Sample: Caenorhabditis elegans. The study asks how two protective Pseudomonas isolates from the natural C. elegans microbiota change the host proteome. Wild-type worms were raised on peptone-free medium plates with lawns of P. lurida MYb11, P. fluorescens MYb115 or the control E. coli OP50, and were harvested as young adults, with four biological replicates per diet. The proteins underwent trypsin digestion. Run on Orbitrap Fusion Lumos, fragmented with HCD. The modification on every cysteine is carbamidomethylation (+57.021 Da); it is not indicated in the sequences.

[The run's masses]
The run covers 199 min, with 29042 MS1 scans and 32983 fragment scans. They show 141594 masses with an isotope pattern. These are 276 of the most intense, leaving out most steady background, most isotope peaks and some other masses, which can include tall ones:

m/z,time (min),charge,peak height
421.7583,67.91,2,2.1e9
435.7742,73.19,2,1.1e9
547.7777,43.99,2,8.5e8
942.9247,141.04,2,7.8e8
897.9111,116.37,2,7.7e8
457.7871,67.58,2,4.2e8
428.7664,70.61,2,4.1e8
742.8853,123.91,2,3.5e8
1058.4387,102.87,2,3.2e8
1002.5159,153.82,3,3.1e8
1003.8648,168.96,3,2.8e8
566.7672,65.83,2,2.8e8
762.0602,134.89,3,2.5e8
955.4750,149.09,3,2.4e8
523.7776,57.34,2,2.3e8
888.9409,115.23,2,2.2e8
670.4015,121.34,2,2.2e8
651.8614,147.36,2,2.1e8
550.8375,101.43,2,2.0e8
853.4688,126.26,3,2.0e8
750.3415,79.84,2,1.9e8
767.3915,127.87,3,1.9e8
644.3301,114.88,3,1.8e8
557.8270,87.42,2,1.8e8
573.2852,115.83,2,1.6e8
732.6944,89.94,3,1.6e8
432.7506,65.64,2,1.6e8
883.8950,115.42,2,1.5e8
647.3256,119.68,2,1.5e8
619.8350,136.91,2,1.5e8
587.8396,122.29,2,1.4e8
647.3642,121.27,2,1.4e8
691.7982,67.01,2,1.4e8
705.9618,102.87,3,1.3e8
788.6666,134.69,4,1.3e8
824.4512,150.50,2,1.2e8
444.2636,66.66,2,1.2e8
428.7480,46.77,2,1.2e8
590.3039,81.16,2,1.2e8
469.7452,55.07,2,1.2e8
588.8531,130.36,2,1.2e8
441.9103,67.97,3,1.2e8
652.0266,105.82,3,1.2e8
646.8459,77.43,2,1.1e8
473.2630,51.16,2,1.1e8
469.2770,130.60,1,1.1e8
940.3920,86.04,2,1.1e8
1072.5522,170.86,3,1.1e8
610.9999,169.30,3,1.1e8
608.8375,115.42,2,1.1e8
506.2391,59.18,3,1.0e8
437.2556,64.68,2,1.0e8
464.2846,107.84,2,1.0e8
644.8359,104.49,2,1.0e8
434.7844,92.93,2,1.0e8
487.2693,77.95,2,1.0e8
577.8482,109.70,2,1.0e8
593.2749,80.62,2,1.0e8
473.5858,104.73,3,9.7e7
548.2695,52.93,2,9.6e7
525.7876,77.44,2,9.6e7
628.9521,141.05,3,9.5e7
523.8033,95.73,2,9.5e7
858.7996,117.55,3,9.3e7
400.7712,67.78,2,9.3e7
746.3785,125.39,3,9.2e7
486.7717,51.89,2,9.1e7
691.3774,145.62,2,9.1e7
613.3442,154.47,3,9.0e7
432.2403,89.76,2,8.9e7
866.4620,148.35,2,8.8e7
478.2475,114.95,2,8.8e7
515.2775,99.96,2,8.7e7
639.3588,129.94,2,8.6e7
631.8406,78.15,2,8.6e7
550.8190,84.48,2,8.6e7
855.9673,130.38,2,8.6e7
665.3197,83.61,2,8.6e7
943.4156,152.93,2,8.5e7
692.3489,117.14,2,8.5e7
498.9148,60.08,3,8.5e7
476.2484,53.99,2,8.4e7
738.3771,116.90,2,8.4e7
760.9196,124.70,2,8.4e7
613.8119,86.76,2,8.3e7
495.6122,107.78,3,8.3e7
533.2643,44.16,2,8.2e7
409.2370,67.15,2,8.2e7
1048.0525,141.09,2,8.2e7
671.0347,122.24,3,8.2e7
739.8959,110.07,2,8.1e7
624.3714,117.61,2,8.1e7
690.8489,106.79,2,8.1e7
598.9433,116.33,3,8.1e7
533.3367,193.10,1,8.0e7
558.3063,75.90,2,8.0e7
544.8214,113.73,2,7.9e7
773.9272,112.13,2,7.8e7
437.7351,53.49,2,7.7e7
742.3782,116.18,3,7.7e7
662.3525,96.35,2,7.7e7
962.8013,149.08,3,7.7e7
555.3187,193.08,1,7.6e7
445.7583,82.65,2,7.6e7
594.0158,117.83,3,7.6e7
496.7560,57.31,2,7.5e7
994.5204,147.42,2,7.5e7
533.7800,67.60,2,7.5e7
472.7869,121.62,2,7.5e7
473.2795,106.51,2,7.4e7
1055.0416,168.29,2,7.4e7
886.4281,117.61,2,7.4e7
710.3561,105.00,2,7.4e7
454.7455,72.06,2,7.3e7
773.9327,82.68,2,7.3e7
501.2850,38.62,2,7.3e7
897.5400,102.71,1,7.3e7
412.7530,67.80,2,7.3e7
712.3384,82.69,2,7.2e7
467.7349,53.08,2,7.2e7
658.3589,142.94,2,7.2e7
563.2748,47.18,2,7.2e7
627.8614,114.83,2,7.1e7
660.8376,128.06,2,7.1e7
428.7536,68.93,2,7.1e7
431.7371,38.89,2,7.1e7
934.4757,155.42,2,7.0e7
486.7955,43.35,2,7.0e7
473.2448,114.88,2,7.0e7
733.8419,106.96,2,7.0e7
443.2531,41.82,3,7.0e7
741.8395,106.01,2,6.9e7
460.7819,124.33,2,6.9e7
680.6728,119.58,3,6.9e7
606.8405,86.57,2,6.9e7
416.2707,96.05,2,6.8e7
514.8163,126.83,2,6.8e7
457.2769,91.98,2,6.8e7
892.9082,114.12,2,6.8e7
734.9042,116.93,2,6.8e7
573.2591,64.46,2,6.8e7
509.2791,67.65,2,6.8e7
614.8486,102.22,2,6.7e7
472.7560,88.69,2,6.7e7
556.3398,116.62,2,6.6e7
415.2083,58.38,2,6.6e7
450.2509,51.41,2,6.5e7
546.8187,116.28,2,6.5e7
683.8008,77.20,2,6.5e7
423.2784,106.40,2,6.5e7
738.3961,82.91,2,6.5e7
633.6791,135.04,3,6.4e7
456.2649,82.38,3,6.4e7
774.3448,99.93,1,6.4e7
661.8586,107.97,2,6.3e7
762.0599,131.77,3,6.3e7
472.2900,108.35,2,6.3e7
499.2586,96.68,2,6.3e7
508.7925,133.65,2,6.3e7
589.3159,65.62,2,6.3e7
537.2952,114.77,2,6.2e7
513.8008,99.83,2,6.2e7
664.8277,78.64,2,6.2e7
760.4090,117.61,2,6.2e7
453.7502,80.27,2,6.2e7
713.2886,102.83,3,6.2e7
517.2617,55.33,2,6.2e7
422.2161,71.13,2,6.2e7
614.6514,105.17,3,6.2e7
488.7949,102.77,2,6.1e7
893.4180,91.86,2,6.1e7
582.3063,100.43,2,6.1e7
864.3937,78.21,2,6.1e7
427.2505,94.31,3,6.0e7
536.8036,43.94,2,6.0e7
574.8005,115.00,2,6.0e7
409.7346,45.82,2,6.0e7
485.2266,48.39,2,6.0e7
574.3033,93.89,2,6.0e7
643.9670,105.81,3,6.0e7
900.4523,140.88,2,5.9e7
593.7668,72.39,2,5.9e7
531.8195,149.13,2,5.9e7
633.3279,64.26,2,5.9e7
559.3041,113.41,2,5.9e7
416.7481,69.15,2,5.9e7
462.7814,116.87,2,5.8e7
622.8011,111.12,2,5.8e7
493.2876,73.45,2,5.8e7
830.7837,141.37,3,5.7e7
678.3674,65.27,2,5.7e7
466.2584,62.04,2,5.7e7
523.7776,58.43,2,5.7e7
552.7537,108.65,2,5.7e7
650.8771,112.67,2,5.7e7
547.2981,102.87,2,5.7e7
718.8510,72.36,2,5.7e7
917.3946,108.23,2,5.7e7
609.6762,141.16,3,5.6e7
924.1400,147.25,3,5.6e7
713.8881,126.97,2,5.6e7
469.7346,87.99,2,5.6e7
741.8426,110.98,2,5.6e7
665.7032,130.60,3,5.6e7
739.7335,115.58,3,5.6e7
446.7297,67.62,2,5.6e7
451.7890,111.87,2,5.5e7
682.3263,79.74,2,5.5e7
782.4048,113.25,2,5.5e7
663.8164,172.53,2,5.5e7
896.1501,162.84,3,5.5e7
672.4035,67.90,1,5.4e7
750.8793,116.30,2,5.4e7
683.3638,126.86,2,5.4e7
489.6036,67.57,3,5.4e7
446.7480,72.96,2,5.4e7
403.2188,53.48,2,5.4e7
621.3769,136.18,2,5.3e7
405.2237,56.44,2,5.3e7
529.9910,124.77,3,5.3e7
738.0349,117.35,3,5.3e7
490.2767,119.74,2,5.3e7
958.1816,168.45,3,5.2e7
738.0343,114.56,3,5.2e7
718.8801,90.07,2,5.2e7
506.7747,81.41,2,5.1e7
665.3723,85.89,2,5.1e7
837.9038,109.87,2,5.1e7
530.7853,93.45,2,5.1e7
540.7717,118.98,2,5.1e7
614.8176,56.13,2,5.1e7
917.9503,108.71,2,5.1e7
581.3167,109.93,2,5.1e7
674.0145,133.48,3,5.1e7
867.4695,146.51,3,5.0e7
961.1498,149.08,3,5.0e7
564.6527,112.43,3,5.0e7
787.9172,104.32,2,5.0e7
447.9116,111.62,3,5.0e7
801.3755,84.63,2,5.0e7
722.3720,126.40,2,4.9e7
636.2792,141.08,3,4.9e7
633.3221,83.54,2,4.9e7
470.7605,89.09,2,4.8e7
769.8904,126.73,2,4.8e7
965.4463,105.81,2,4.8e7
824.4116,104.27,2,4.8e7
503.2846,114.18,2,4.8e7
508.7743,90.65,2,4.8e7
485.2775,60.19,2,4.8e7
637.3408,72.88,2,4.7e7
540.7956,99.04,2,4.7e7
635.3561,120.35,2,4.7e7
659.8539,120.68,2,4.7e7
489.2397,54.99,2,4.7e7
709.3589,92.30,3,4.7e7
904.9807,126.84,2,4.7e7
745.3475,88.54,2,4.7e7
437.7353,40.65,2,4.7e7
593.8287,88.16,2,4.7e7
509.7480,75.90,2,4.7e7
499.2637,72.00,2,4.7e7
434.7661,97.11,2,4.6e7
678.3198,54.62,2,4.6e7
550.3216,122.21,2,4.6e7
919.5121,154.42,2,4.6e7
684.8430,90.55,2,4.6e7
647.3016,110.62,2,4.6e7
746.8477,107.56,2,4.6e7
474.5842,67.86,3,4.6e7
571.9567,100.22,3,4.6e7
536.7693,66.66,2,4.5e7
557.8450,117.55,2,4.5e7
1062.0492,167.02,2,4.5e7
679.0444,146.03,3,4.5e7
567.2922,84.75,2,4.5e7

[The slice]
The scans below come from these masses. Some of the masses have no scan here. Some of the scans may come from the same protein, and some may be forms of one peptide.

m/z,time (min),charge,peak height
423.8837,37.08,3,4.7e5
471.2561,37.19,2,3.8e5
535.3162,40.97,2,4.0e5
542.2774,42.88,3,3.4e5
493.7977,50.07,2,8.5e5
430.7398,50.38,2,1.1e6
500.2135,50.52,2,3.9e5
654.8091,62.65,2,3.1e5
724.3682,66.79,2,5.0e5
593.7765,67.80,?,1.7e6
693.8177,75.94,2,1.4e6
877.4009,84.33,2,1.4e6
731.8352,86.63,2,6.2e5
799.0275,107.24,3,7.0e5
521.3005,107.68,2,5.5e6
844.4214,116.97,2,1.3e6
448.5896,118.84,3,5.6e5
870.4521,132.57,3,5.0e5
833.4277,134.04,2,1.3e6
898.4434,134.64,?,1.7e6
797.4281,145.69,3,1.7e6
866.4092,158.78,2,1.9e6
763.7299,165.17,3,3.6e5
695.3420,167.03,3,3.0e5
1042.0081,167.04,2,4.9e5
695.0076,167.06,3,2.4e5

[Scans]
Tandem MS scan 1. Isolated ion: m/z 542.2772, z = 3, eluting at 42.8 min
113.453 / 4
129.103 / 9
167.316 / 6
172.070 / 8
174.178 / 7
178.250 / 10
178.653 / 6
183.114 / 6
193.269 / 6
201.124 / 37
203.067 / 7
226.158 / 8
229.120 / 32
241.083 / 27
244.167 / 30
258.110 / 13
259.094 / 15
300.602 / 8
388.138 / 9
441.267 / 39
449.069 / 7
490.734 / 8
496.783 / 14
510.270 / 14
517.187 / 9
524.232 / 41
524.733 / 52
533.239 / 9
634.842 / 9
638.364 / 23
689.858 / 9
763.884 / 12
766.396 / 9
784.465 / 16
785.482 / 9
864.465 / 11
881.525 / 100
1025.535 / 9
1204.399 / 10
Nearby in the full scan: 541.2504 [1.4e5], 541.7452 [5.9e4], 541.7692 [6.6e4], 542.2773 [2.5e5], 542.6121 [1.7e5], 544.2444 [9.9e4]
Fragment ions: y1-H2O at 129.103, a2 at 201.124, y2-H2O at 226.158, b2 at 229.120, internal-EE-H2O at 241.083, y2 at 244.167, internal-EQ at 258.110, internal-EE at 259.094, internal-EEE at 388.138, y9++ at 441.267, y10-NH3++ at 496.783, internal-PGGNLA at 510.270, y13-H2O++ at 689.858, y8 at 784.465, y9 at 881.525
Sequence: VEEEEQPGGNLAKPK
Estimated confidence: highly likely

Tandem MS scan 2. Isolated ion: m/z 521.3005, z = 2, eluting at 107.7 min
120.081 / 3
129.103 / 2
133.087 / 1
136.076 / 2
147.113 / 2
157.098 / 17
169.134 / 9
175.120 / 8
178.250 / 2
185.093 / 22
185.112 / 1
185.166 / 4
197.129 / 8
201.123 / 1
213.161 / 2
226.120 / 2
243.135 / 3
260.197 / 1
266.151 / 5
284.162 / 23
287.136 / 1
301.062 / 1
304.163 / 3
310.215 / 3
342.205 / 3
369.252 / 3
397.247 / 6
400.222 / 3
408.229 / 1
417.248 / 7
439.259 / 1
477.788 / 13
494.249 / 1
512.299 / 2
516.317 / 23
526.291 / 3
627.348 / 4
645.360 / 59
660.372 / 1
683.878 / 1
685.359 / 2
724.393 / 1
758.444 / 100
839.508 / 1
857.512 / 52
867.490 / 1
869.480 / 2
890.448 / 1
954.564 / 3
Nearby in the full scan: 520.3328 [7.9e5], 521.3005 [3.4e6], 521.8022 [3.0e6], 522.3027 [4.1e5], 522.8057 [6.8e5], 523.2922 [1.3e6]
Fragment ions: a2 at 157.098, internal-PV-CO at 169.134, y1 at 175.120, b2 at 185.093, internal-VL-CO at 185.166, internal-PV at 197.129, internal-VL at 213.161, internal-LE at 243.135, b3-H2O at 266.151, b3 at 284.162, y2-NH3 at 287.136, y2 at 304.163, internal-PVL at 310.215, internal-VLE at 342.205, a4 at 369.252, b4 at 397.247, y3-NH3 at 400.222, y3 at 417.248, internal-PVLE at 439.259, y8++ at 477.788, p-H2O++ at 512.299, y4 at 516.317, b5 at 526.291, y5-H2O at 627.348, y5 at 645.360, y6 at 758.444, y7-H2O at 839.508, y7 at 857.512, b8 at 867.490, y8 at 954.564
Sequence: SPVLEVLER
Estimated confidence: almost certain

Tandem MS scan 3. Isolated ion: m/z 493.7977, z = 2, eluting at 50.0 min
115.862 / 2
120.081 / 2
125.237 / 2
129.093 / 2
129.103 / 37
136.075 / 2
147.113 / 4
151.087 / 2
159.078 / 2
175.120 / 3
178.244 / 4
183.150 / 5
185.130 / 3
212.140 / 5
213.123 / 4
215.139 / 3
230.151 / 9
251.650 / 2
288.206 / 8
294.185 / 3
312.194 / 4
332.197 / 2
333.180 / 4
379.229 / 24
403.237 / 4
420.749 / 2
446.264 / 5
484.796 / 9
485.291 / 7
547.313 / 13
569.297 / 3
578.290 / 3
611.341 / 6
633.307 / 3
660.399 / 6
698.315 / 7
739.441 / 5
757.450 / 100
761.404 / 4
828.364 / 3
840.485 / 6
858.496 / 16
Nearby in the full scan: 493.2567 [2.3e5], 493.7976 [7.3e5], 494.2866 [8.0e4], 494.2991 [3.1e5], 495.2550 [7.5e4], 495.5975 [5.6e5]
Fragment ions: y1-H2O at 129.103, y1 at 147.113, b2-H2O at 212.140, b2-NH3 at 213.123, internal-LT at 215.139, b2 at 230.151, internal-TPL-H2O at 294.185, internal-TPL at 312.194, y3 at 333.180, y7++ at 379.229, b8++ at 420.749, y4 at 446.264, p-H2O++ at 484.796, p-NH3++ at 485.291, y5 at 547.313, internal-PLTLGE at 611.341, y6 at 660.399, y7-H2O at 739.441, y7 at 757.450, b8 at 840.485, y8 at 858.496
Sequence: KTPLTLGEK
Estimated confidence: almost certain

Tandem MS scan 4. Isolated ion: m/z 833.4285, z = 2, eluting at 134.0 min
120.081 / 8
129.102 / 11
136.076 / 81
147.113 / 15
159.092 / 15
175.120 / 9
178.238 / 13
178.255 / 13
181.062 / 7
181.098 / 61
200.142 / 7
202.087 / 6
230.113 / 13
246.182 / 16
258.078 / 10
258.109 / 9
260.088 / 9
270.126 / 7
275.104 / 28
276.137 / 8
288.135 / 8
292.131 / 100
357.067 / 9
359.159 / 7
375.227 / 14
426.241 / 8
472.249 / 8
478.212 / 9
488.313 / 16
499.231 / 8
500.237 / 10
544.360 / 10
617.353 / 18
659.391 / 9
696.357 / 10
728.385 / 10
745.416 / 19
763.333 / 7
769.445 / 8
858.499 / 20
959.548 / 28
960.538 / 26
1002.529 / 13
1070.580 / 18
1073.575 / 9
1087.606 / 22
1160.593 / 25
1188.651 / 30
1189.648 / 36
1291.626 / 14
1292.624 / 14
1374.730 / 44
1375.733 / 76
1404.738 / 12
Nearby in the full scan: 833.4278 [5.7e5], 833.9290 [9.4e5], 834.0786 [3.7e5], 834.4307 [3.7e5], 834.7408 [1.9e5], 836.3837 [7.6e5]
Fragment ions: y1-H2O at 129.102, imm Y at 136.076, y1 at 147.113, imm W at 159.092, internal-TQ at 230.113, y2 at 246.182, internal-QE at 258.109, internal-WT-H2O at 270.126, b2-NH3 at 275.104, internal-WT at 288.135, b2 at 292.131, y3 at 375.227, b3 at 478.212, y4 at 488.313, internal-QELE at 500.237, y5 at 617.353, y6-NH3 at 728.385, y6 at 745.416, y7 at 858.499, y8 at 959.548, y9-NH3 at 1070.580, y9 at 1087.606, y10 at 1188.651, y10 13C at 1189.648, b10 at 1291.626, b10 13C at 1292.624, y11 at 1374.730
Sequence: YQWTQTLQELEVK
Estimated confidence: almost certain

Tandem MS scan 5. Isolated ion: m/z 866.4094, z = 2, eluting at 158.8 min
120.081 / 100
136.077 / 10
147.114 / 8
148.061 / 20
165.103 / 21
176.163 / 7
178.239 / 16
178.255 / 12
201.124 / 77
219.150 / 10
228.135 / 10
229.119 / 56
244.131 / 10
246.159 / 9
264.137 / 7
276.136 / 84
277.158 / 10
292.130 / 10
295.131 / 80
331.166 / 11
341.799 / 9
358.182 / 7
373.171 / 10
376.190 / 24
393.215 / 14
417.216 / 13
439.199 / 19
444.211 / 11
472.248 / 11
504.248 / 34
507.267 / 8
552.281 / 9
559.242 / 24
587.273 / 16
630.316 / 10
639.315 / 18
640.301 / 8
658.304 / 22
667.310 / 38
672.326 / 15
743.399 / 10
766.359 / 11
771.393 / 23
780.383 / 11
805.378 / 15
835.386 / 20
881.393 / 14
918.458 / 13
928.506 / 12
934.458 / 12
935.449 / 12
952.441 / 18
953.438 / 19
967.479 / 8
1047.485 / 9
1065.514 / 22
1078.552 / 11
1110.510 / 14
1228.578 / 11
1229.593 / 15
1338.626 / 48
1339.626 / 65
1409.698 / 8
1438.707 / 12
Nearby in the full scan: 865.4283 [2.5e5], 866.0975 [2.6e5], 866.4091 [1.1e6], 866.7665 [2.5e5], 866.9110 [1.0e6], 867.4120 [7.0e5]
Fragment ions: imm F at 120.081, imm Y at 136.077, y1 at 148.061, a2 at 201.124, b2 at 229.119, internal-DK at 244.131, internal-QY-CO at 264.137, internal-FQ at 276.136, internal-YI at 277.158, internal-QY at 292.130, y2 at 295.131, b3-H2O at 358.182, internal-DKE at 373.171, b3 at 376.190, internal-FQY at 439.199, internal-ADKE at 444.211, b4 at 504.248, internal-IFQY at 552.281, a5 at 639.315, b5 at 667.310, y6 at 766.359, y7 at 881.393, y9 at 1065.514, y10 at 1228.578, b11 at 1338.626, b11 13C at 1339.626
Sequence: DIFQYIADKEDVFE
Estimated confidence: almost certain

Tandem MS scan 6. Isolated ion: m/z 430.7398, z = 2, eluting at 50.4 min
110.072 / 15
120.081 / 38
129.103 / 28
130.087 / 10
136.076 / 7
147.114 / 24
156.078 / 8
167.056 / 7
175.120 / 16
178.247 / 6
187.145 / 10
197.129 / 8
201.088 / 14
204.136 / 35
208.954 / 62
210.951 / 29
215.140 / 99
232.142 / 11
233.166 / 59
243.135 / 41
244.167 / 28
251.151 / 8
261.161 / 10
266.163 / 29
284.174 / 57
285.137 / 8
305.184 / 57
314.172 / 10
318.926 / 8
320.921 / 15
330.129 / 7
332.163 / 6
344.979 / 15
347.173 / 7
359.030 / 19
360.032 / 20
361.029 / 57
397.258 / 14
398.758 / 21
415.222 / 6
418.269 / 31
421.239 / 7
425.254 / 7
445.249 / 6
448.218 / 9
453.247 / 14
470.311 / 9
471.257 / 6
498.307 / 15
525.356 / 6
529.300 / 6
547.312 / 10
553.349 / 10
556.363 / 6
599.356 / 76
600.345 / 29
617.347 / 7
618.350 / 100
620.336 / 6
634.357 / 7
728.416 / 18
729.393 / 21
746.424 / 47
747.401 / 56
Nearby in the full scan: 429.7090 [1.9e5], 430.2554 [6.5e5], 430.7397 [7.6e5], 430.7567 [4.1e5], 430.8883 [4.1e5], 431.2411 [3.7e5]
Fragment ions: y1-H2O at 129.103, y1-NH3 at 130.087, y1 at 147.114, y2 at 204.136, a2 at 215.140, b2 at 243.135, y3 at 305.184, b3 at 314.172, internal-AELT at 415.222, y4 at 418.269, y5-H2O at 529.300, y5 at 547.312, y6-H2O at 600.345, y6 at 618.350
Sequence: LEAELTGK
Estimated confidence: almost certain

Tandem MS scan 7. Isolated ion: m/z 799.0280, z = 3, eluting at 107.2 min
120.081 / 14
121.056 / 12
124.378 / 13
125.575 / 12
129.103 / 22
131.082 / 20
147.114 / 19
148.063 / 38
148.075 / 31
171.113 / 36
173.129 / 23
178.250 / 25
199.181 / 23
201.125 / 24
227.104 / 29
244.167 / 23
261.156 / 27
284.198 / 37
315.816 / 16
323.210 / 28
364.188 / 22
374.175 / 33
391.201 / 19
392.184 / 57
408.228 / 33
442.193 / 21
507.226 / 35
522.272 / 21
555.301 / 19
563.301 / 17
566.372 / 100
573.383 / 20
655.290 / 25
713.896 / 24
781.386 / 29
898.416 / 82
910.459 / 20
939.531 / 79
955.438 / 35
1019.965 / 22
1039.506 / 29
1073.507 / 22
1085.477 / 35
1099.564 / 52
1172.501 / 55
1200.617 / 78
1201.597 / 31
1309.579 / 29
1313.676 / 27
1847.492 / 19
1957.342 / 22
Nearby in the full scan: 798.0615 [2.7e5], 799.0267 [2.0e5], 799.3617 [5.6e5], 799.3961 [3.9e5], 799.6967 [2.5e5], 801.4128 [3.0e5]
Fragment ions: imm F at 120.081, y1-H2O at 129.103, a2 at 131.082, y1 at 147.114, internal-PTEN at 442.193, y4 at 507.226, y11++ at 655.290, y15++ at 898.416, y16++ at 955.438, y17++ at 1019.965, y9 at 1085.477, y11 at 1309.579
Sequence: GTPTENPIEFHSTCVAFCAEK
Estimated confidence: highly likely

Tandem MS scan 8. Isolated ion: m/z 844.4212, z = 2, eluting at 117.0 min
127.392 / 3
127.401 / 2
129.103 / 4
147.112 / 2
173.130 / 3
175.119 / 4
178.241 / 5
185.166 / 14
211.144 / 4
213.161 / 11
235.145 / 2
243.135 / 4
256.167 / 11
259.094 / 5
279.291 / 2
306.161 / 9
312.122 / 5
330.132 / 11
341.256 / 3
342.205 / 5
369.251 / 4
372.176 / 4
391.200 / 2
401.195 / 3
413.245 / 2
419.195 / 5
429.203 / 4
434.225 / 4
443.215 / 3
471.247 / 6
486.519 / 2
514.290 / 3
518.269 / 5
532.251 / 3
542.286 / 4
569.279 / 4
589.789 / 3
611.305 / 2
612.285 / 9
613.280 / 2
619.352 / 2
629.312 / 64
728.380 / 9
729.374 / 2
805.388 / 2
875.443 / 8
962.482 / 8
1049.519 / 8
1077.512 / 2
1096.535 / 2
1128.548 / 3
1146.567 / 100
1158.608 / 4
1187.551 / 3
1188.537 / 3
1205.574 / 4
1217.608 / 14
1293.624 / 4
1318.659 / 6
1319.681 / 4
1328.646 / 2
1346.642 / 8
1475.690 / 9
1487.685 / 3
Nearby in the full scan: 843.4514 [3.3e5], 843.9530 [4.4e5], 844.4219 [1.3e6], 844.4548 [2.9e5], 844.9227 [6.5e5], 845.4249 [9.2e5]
Fragment ions: y1 at 175.119, a2 at 185.166, b2 at 213.161, internal-IE at 243.135, internal-EE at 259.094, y2 at 306.161, internal-EEA-H2O at 312.122, internal-EEA at 330.132, b3 at 342.205, internal-IEE at 372.176, internal-PSSF at 419.195, internal-IEEA at 443.215, b4 at 471.247, a5 at 514.290, y4 at 532.251, b5 at 542.286, y5-H2O at 611.305, y5-NH3 at 612.285, y5 at 629.312, y6 at 728.380, y7 at 875.443, y8 at 962.482, y9 at 1049.519, y10-H2O at 1128.548, y10 at 1146.567, y11 at 1217.608, y12-H2O at 1328.646, y12 at 1346.642, y13 at 1475.690
Sequence: VIEEAPSSFVPPEMR
Estimated confidence: almost certain

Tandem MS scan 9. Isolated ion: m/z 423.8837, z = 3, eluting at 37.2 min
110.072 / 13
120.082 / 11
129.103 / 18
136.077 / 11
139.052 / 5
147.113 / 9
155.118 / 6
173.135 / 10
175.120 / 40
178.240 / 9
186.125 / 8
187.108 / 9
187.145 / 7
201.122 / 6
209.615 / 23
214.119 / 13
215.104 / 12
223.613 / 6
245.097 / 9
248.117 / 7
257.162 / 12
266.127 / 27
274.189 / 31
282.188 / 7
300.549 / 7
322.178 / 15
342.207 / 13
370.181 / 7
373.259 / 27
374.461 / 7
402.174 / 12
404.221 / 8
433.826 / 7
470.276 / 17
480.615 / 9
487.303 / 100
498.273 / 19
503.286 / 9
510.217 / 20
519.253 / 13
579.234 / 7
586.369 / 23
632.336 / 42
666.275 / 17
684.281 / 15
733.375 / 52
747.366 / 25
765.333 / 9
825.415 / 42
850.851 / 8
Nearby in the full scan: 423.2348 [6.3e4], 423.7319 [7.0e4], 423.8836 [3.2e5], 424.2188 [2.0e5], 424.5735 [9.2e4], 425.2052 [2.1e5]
Fragment ions: imm H at 110.072, y1 at 175.120, internal-VN-CO at 186.125, internal-SV at 187.108, internal-VN at 214.119, internal-PM(+15.99) at 245.097, b3-H2O at 248.117, y2-NH3 at 257.162, b3 at 266.127, y2 at 274.189, y3 at 373.259, y4-NH3 at 470.276, y4 at 487.303, b5 at 510.217, b6-H2O at 579.234, y5 at 586.369, b7-H2O at 666.275, b7 at 684.281, b8-H2O at 765.333
Sequence: GAHPM(+15.99)SSVNVVR
Estimated confidence: almost certain

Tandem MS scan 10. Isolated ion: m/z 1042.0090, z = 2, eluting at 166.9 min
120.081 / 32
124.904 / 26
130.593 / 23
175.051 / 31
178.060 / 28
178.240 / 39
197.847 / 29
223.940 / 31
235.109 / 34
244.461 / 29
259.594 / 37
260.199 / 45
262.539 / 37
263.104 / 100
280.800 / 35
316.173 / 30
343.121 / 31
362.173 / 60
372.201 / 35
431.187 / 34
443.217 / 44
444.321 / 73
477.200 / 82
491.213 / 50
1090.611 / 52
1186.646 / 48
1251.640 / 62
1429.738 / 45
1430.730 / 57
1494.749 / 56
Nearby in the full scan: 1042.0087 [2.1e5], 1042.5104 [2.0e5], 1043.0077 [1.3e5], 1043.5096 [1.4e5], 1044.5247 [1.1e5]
Fragment ions: imm F at 120.081, a2 at 235.109, y2 at 260.199, b2 at 263.104, b3 at 362.173, internal-DVDL at 443.217, y4 at 444.321, b4 at 477.200, y13-CH4SO at 1429.738, y13-CH4SO 13C at 1430.730
Sequence: FDVDLDQCGTM(+15.99)ILDALIK
Estimated confidence: highly likely

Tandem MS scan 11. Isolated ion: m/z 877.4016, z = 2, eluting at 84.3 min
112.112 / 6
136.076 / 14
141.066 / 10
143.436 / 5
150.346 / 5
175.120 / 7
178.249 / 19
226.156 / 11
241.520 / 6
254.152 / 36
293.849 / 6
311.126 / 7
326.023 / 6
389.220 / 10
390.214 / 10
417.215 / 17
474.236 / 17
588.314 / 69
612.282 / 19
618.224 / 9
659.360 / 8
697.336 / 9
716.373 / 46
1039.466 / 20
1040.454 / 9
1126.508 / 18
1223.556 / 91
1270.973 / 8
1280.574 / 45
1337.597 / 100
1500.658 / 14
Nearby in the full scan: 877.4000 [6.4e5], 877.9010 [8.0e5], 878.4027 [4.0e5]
Fragment ions: no ion series assigned
Sequence: unassigned

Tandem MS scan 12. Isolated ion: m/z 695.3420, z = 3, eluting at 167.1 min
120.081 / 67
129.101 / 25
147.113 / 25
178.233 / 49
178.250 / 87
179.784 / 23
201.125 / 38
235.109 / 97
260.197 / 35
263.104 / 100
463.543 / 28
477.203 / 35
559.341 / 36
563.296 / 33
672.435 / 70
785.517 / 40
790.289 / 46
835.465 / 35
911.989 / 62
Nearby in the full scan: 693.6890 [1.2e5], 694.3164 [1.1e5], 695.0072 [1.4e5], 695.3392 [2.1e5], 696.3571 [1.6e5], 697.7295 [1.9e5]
Fragment ions: imm F at 120.081, y1-H2O at 129.101, y1 at 147.113, a2 at 235.109, y2 at 260.197, b2 at 263.104, b4 at 477.203, y5 at 559.341, y6 at 672.435, y7 at 785.517
Sequence: FDVDLDQCGTM(+15.99)ILDALIK via the M+1 peak
Estimated confidence: highly likely

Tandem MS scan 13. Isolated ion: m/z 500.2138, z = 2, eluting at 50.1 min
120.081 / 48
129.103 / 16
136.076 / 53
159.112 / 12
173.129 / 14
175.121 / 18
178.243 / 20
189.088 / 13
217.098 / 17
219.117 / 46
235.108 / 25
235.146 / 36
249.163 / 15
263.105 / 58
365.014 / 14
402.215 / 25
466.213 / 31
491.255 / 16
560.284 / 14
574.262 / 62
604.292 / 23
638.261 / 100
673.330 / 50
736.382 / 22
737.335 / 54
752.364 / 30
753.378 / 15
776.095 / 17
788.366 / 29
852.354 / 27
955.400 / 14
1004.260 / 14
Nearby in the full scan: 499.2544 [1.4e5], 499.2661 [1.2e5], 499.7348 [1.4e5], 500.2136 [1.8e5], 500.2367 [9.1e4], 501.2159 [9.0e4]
Fragment ions: imm F at 120.081, y1 at 175.121, a2 at 235.108, b2 at 263.105, y4-CH4SO at 402.215, y4 at 466.213, y6-CH4SO at 574.262, y6 at 638.261, y7-CH4SO at 673.330, y7 at 737.335, y8-CH4SO at 788.366, y8 at 852.354
Sequence: FDVGDGM(+15.99)SR
Estimated confidence: almost certain

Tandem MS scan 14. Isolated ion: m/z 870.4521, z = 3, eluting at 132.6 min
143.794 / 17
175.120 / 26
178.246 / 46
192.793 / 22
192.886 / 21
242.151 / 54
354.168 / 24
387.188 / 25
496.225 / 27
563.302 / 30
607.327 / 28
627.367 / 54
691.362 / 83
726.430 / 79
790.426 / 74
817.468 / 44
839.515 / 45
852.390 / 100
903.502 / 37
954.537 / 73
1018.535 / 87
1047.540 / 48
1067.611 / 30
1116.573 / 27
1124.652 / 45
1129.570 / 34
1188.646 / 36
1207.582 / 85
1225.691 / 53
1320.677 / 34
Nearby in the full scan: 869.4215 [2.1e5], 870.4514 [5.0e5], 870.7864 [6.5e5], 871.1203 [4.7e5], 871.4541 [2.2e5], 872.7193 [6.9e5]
Fragment ions: y1 at 175.120, b2 at 242.151, internal-TGID at 387.188, y4 at 563.302, b5 at 607.327, y5 at 691.362, y6-CH4SO at 726.430, y6 at 790.426, b7 at 817.468, y7-CH4SO at 839.515, y7 at 903.502, y8-CH4SO at 954.537, y8 at 1018.535, b9 at 1047.540, y10-CH4SO at 1124.652, y10 at 1188.646, b10 at 1207.582, y11-CH4SO at 1225.691, b11 at 1320.677
Sequence: LQVEHPITECITGIDIVQQM(+15.99)LR
Estimated confidence: almost certain

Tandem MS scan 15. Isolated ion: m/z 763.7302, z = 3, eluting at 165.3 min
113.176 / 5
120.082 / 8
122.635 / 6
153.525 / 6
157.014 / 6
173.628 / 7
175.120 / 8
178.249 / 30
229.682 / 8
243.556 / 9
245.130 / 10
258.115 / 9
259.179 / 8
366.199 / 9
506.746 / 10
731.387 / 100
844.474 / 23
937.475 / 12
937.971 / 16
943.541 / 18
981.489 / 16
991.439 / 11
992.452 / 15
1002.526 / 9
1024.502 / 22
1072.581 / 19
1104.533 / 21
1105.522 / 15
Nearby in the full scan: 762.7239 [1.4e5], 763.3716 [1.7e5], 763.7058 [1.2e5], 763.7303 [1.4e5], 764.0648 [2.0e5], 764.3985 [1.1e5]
Fragment ions: imm F at 120.082, y1 at 175.120, y4-NH3++ at 245.130, y6++ at 366.199, y6 at 731.387, y7 at 844.474, y8 at 943.541, b9 at 991.439, y9 at 1072.581, b10 at 1104.533
Sequence: FLGETDAEQLLEVLPQSFPR
Estimated confidence: highly likely

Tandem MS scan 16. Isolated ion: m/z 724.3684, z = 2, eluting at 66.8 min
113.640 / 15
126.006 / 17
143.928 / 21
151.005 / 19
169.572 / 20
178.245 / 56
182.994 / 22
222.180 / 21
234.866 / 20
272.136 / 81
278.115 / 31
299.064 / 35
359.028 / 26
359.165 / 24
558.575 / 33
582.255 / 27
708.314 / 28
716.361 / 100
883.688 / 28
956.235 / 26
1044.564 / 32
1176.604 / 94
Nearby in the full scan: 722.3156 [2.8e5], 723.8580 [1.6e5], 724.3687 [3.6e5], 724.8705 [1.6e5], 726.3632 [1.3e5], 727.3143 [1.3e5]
Fragment ions: no ion series assigned
Sequence: unassigned

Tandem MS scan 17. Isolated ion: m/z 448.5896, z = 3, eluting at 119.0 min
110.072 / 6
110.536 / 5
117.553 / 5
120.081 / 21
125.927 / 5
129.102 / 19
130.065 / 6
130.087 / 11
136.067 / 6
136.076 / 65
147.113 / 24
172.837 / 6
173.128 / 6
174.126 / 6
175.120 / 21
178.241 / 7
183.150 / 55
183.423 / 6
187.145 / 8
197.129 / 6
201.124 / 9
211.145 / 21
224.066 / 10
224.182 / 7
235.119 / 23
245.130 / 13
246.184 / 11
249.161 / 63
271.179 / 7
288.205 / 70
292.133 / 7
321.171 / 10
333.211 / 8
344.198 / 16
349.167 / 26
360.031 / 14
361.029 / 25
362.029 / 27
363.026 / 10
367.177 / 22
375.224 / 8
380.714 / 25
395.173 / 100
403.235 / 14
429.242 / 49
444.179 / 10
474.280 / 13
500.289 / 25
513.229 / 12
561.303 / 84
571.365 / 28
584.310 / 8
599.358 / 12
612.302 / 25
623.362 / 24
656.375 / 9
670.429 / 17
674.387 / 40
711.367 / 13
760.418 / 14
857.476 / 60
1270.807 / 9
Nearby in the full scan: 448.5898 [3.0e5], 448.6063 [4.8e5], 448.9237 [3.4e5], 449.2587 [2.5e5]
Fragment ions: imm H at 110.072, imm F at 120.081, y1-H2O at 129.102, y1-NH3 at 130.087, imm Y at 136.076, y1 at 147.113, y3++ at 173.128, y2 at 246.184, a2 at 249.161, y6++ at 380.714, y7++ at 429.242, internal-PHMF at 513.229, internal-PHMFV at 612.302, y5 at 623.362, internal-PHMFVV at 711.367, y6 at 760.418, y7 at 857.476
Sequence: IYPLPHMFVVK
Estimated confidence: almost certain
Probably mixed in: VKVPFVLSADLR [z=3] - y1 at 175.120, y2 at 288.205, y3 at 403.235, y5 at 561.303, b5 at 571.365, b6 at 670.429, y6 at 674.387

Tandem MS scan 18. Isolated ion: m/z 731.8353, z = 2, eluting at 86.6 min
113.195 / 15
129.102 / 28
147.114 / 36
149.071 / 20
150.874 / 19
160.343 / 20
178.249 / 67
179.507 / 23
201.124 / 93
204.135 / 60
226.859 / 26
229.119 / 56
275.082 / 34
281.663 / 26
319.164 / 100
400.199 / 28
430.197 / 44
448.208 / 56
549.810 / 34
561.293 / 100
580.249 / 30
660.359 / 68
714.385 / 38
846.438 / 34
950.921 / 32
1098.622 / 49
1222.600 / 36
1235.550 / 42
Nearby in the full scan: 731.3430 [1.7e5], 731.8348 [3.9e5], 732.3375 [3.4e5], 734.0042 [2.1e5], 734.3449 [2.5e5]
Fragment ions: y1-H2O at 129.102, y1 at 147.114, a2 at 201.124, y2 at 204.135, b2 at 229.119, internal-NC at 275.082, y3 at 319.164, internal-NWV at 400.199, y4-H2O at 430.197, y4 at 448.208, y5 at 561.293, y6 at 660.359, y7 at 846.438
Sequence: VENCNWVIEN(+0.98)GK
Estimated confidence: almost certain

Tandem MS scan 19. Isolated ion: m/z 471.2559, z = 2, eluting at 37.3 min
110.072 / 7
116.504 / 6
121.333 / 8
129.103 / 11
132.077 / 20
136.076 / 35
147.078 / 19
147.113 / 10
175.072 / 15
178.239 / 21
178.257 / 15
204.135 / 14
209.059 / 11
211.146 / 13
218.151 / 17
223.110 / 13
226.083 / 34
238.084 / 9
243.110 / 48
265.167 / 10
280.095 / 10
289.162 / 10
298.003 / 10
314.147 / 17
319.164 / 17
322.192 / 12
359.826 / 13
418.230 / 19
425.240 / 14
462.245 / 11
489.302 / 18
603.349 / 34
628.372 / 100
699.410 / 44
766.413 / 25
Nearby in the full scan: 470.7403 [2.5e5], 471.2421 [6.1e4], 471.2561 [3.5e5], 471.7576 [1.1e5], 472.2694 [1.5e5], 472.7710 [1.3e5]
Fragment ions: y1-H2O at 129.103, y1 at 147.113, y2 at 204.135, internal-PI at 211.146, b2-NH3 at 226.083, b2 at 243.110, b3 at 314.147, y3 at 319.164, y4 at 418.230, internal-PIVD at 425.240, p-H2O++ at 462.245, y6 at 628.372, y7 at 699.410
Sequence: NQAPIVDGK
Estimated confidence: almost certain

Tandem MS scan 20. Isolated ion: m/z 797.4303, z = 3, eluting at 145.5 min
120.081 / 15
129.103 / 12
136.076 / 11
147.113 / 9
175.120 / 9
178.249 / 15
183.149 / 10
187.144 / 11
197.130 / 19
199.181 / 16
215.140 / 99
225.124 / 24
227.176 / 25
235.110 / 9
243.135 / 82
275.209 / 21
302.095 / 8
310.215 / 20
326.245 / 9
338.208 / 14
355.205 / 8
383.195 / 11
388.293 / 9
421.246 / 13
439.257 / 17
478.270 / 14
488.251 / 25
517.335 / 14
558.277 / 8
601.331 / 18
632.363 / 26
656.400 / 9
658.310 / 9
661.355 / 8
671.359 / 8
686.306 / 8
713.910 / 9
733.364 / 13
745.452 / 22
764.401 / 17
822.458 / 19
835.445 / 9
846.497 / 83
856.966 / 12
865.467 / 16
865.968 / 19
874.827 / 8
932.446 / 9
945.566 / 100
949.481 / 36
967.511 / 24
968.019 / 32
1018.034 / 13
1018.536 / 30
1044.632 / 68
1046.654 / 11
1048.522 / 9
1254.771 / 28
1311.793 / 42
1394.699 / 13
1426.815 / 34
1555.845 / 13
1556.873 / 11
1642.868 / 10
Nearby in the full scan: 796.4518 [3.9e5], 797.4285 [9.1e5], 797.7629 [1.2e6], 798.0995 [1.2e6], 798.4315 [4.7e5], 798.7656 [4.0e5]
Fragment ions: imm F at 120.081, y1-H2O at 129.103, y1 at 147.113, internal-LL-CO at 199.181, a2 at 215.140, b2-H2O at 225.124, internal-LL at 227.176, internal-FS at 235.110, b2 at 243.135, y2 at 275.209, internal-PIV at 310.215, b3-H2O at 338.208, internal-DGPI at 383.195, y3 at 388.293, b4-H2O at 439.257, y4 at 517.335, y5 at 632.363, y12++ at 656.400, b6 at 661.355, y13++ at 713.910, y6 at 745.452, y7 at 846.497, y16++ at 865.467, y16++ 13C at 865.968, y8 at 945.566, y18++ at 967.511, y18++ 13C at 968.019, y19++ at 1018.034, y19++ 13C at 1018.536, y9 at 1044.632, y11 at 1254.771, y12 at 1311.793, y13 at 1426.815
Sequence: ELLTGFSSEDGPIVVTIDEIKK
Estimated confidence: almost certain

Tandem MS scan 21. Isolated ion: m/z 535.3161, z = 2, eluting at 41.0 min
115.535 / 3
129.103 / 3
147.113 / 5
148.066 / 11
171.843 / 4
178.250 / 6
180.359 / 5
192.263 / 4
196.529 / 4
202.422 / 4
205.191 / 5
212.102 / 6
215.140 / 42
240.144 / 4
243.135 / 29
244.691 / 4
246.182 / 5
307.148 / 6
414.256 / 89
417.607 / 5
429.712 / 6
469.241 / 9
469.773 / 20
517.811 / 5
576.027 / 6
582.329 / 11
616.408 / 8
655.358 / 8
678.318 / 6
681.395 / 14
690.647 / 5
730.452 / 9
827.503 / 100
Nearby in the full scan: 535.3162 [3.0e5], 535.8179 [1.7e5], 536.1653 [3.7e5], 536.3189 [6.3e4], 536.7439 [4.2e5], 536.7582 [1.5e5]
Fragment ions: y1-H2O at 129.103, y1 at 147.113, internal-PN at 212.102, a2 at 215.140, b2 at 243.135, y2 at 246.182, y7++ at 414.256, internal-EPNK at 469.241, y8-H2O++ at 469.773, b5 at 582.329, y5 at 616.408, internal-PNKEIV at 681.395, y6 at 730.452, y7 at 827.503
Sequence: IEPNKEIVK
Estimated confidence: almost certain

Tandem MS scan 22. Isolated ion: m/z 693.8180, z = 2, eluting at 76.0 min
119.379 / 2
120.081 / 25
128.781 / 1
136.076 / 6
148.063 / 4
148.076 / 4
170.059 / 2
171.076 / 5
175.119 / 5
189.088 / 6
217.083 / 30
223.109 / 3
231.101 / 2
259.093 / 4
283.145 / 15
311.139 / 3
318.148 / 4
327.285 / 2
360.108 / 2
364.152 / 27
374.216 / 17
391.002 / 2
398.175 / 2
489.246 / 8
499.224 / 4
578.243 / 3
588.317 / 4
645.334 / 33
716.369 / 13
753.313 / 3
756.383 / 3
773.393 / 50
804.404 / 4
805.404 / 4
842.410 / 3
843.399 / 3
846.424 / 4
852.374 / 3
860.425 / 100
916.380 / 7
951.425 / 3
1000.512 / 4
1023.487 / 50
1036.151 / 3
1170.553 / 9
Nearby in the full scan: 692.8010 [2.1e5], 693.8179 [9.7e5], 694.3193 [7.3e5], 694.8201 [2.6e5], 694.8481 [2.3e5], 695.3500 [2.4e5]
Fragment ions: imm F at 120.081, imm Y at 136.076, y1 at 175.119, a2 at 189.088, b2 at 217.083, internal-FY-CO at 283.145, internal-FY at 311.139, b3 at 364.152, y3 at 374.216, internal-FYS at 398.175, y4 at 489.246, y5 at 588.317, y6 at 645.334, y7 at 716.369, y8 at 773.393, y9-H2O at 842.410, y9-NH3 at 843.399, y9 at 860.425, y10 at 1023.487, y11 at 1170.553
Sequence: TDFYSGAGVDQAR
Estimated confidence: almost certain

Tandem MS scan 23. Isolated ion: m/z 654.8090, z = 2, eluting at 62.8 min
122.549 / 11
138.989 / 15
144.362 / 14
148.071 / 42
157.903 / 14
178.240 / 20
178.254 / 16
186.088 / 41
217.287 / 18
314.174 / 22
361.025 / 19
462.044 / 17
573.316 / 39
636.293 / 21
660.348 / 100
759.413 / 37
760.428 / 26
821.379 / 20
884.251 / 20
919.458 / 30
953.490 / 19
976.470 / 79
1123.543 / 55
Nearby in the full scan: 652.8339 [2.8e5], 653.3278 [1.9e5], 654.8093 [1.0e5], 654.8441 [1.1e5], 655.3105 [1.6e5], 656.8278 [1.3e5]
Fragment ions: b2 at 186.088, y6 at 573.316, y7 at 660.348, y8 at 759.413, y9 at 919.458, y10 at 976.470, y11 at 1123.543
Sequence: GQFGCVSGAGNVR
Estimated confidence: almost certain

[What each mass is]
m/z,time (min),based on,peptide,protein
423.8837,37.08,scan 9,GAHPM(+15.99)SSVNVVR,aipl-1
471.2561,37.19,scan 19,NQAPIVDGK,nud-1
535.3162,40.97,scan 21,IEPNKEIVK,ahsa-1
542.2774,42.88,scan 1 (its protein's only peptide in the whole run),VEEEEQPGGNLAKPK,gly-5 (rests on one peptide)
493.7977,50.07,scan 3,KTPLTLGEK,sdhb-1
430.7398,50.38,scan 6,LEAELTGK,C14F11.4
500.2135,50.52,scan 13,FDVGDGM(+15.99)SR,ran-4
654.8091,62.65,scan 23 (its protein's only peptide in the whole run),GQFGCVSGAGNVR,C25H3.3 (rests on one peptide)
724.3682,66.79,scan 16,unassigned,-
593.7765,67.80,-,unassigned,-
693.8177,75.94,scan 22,TDFYSGAGVDQAR,nud-1
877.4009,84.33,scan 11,unassigned,-
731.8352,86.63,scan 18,VENCNWVIEN(+0.98)GK,nud-1
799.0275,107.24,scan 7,GTPTENPIEFHSTCVAFCAEK,aipl-1
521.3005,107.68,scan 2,SPVLEVLER,C14F11.4
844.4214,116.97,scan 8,VIEEAPSSFVPPEMR,pcca-1
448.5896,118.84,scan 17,IYPLPHMFVVK,sdhb-1
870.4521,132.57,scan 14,LQVEHPITECITGIDIVQQM(+15.99)LR,pcca-1
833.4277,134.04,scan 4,YQWTQTLQELEVK,nud-1
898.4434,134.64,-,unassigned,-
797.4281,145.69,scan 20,ELLTGFSSEDGPIVVTIDEIKK,ahsa-1
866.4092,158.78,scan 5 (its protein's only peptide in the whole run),DIFQYIADKEDVFE,ndab-1 (rests on one peptide)
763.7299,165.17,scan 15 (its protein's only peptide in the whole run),FLGETDAEQLLEVLPQSFPR,C56A3.5 (rests on one peptide)
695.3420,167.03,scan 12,FDVDLDQCGTM(+15.99)ILDALIK via the M+1 peak,sdhb-1
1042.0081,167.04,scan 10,FDVDLDQCGTM(+15.99)ILDALIK,sdhb-1
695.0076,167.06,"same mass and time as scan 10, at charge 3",FDVDLDQCGTM(+15.99)ILDALIK,sdhb-1

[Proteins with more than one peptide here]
- Scans 2 and 6: 2 peptides of AIP3 domain-containing protein (C14F11.4, B3WFT8). These scans cover residues 115-122 and 324-332 of its 384 residues.
- Scans 3, 10, 12 and 17: 3 peptides of Succinate dehydrogenase [ubiquinone] iron-sulfur subunit, mitochondrial (sdhb-1, Q09545). These scans cover residues 75-92, 141-151 and 174-182 of its 298 residues.
- Scans 4, 18, 19 and 22: 4 peptides of Nuclear migration protein nudC (nud-1, G5EE74). These scans cover residues 37-49, 161-173, 202-210 and 217-228 of its 320 residues.
- Scans 7 and 9: 2 peptides of Anaphase-promoting complex subunit 4-like WD40 domain-containing protein (aipl-1, O17939). These scans cover residues 428-448 and 566-577 of its 600 residues.
- Scans 8 and 14: 2 peptides of Propionyl-CoA carboxylase alpha chain, mitochondrial (pcca-1, Q19842). These scans cover residues 285-299 and 340-361 of its 724 residues.
- Scans 20 and 21: 2 peptides of Activator of Hsp90 ATPase AHSA1-like N-terminal domain-containing protein (ahsa-1, Q93168). These scans cover residues 42-63 and 269-277 of its 342 residues.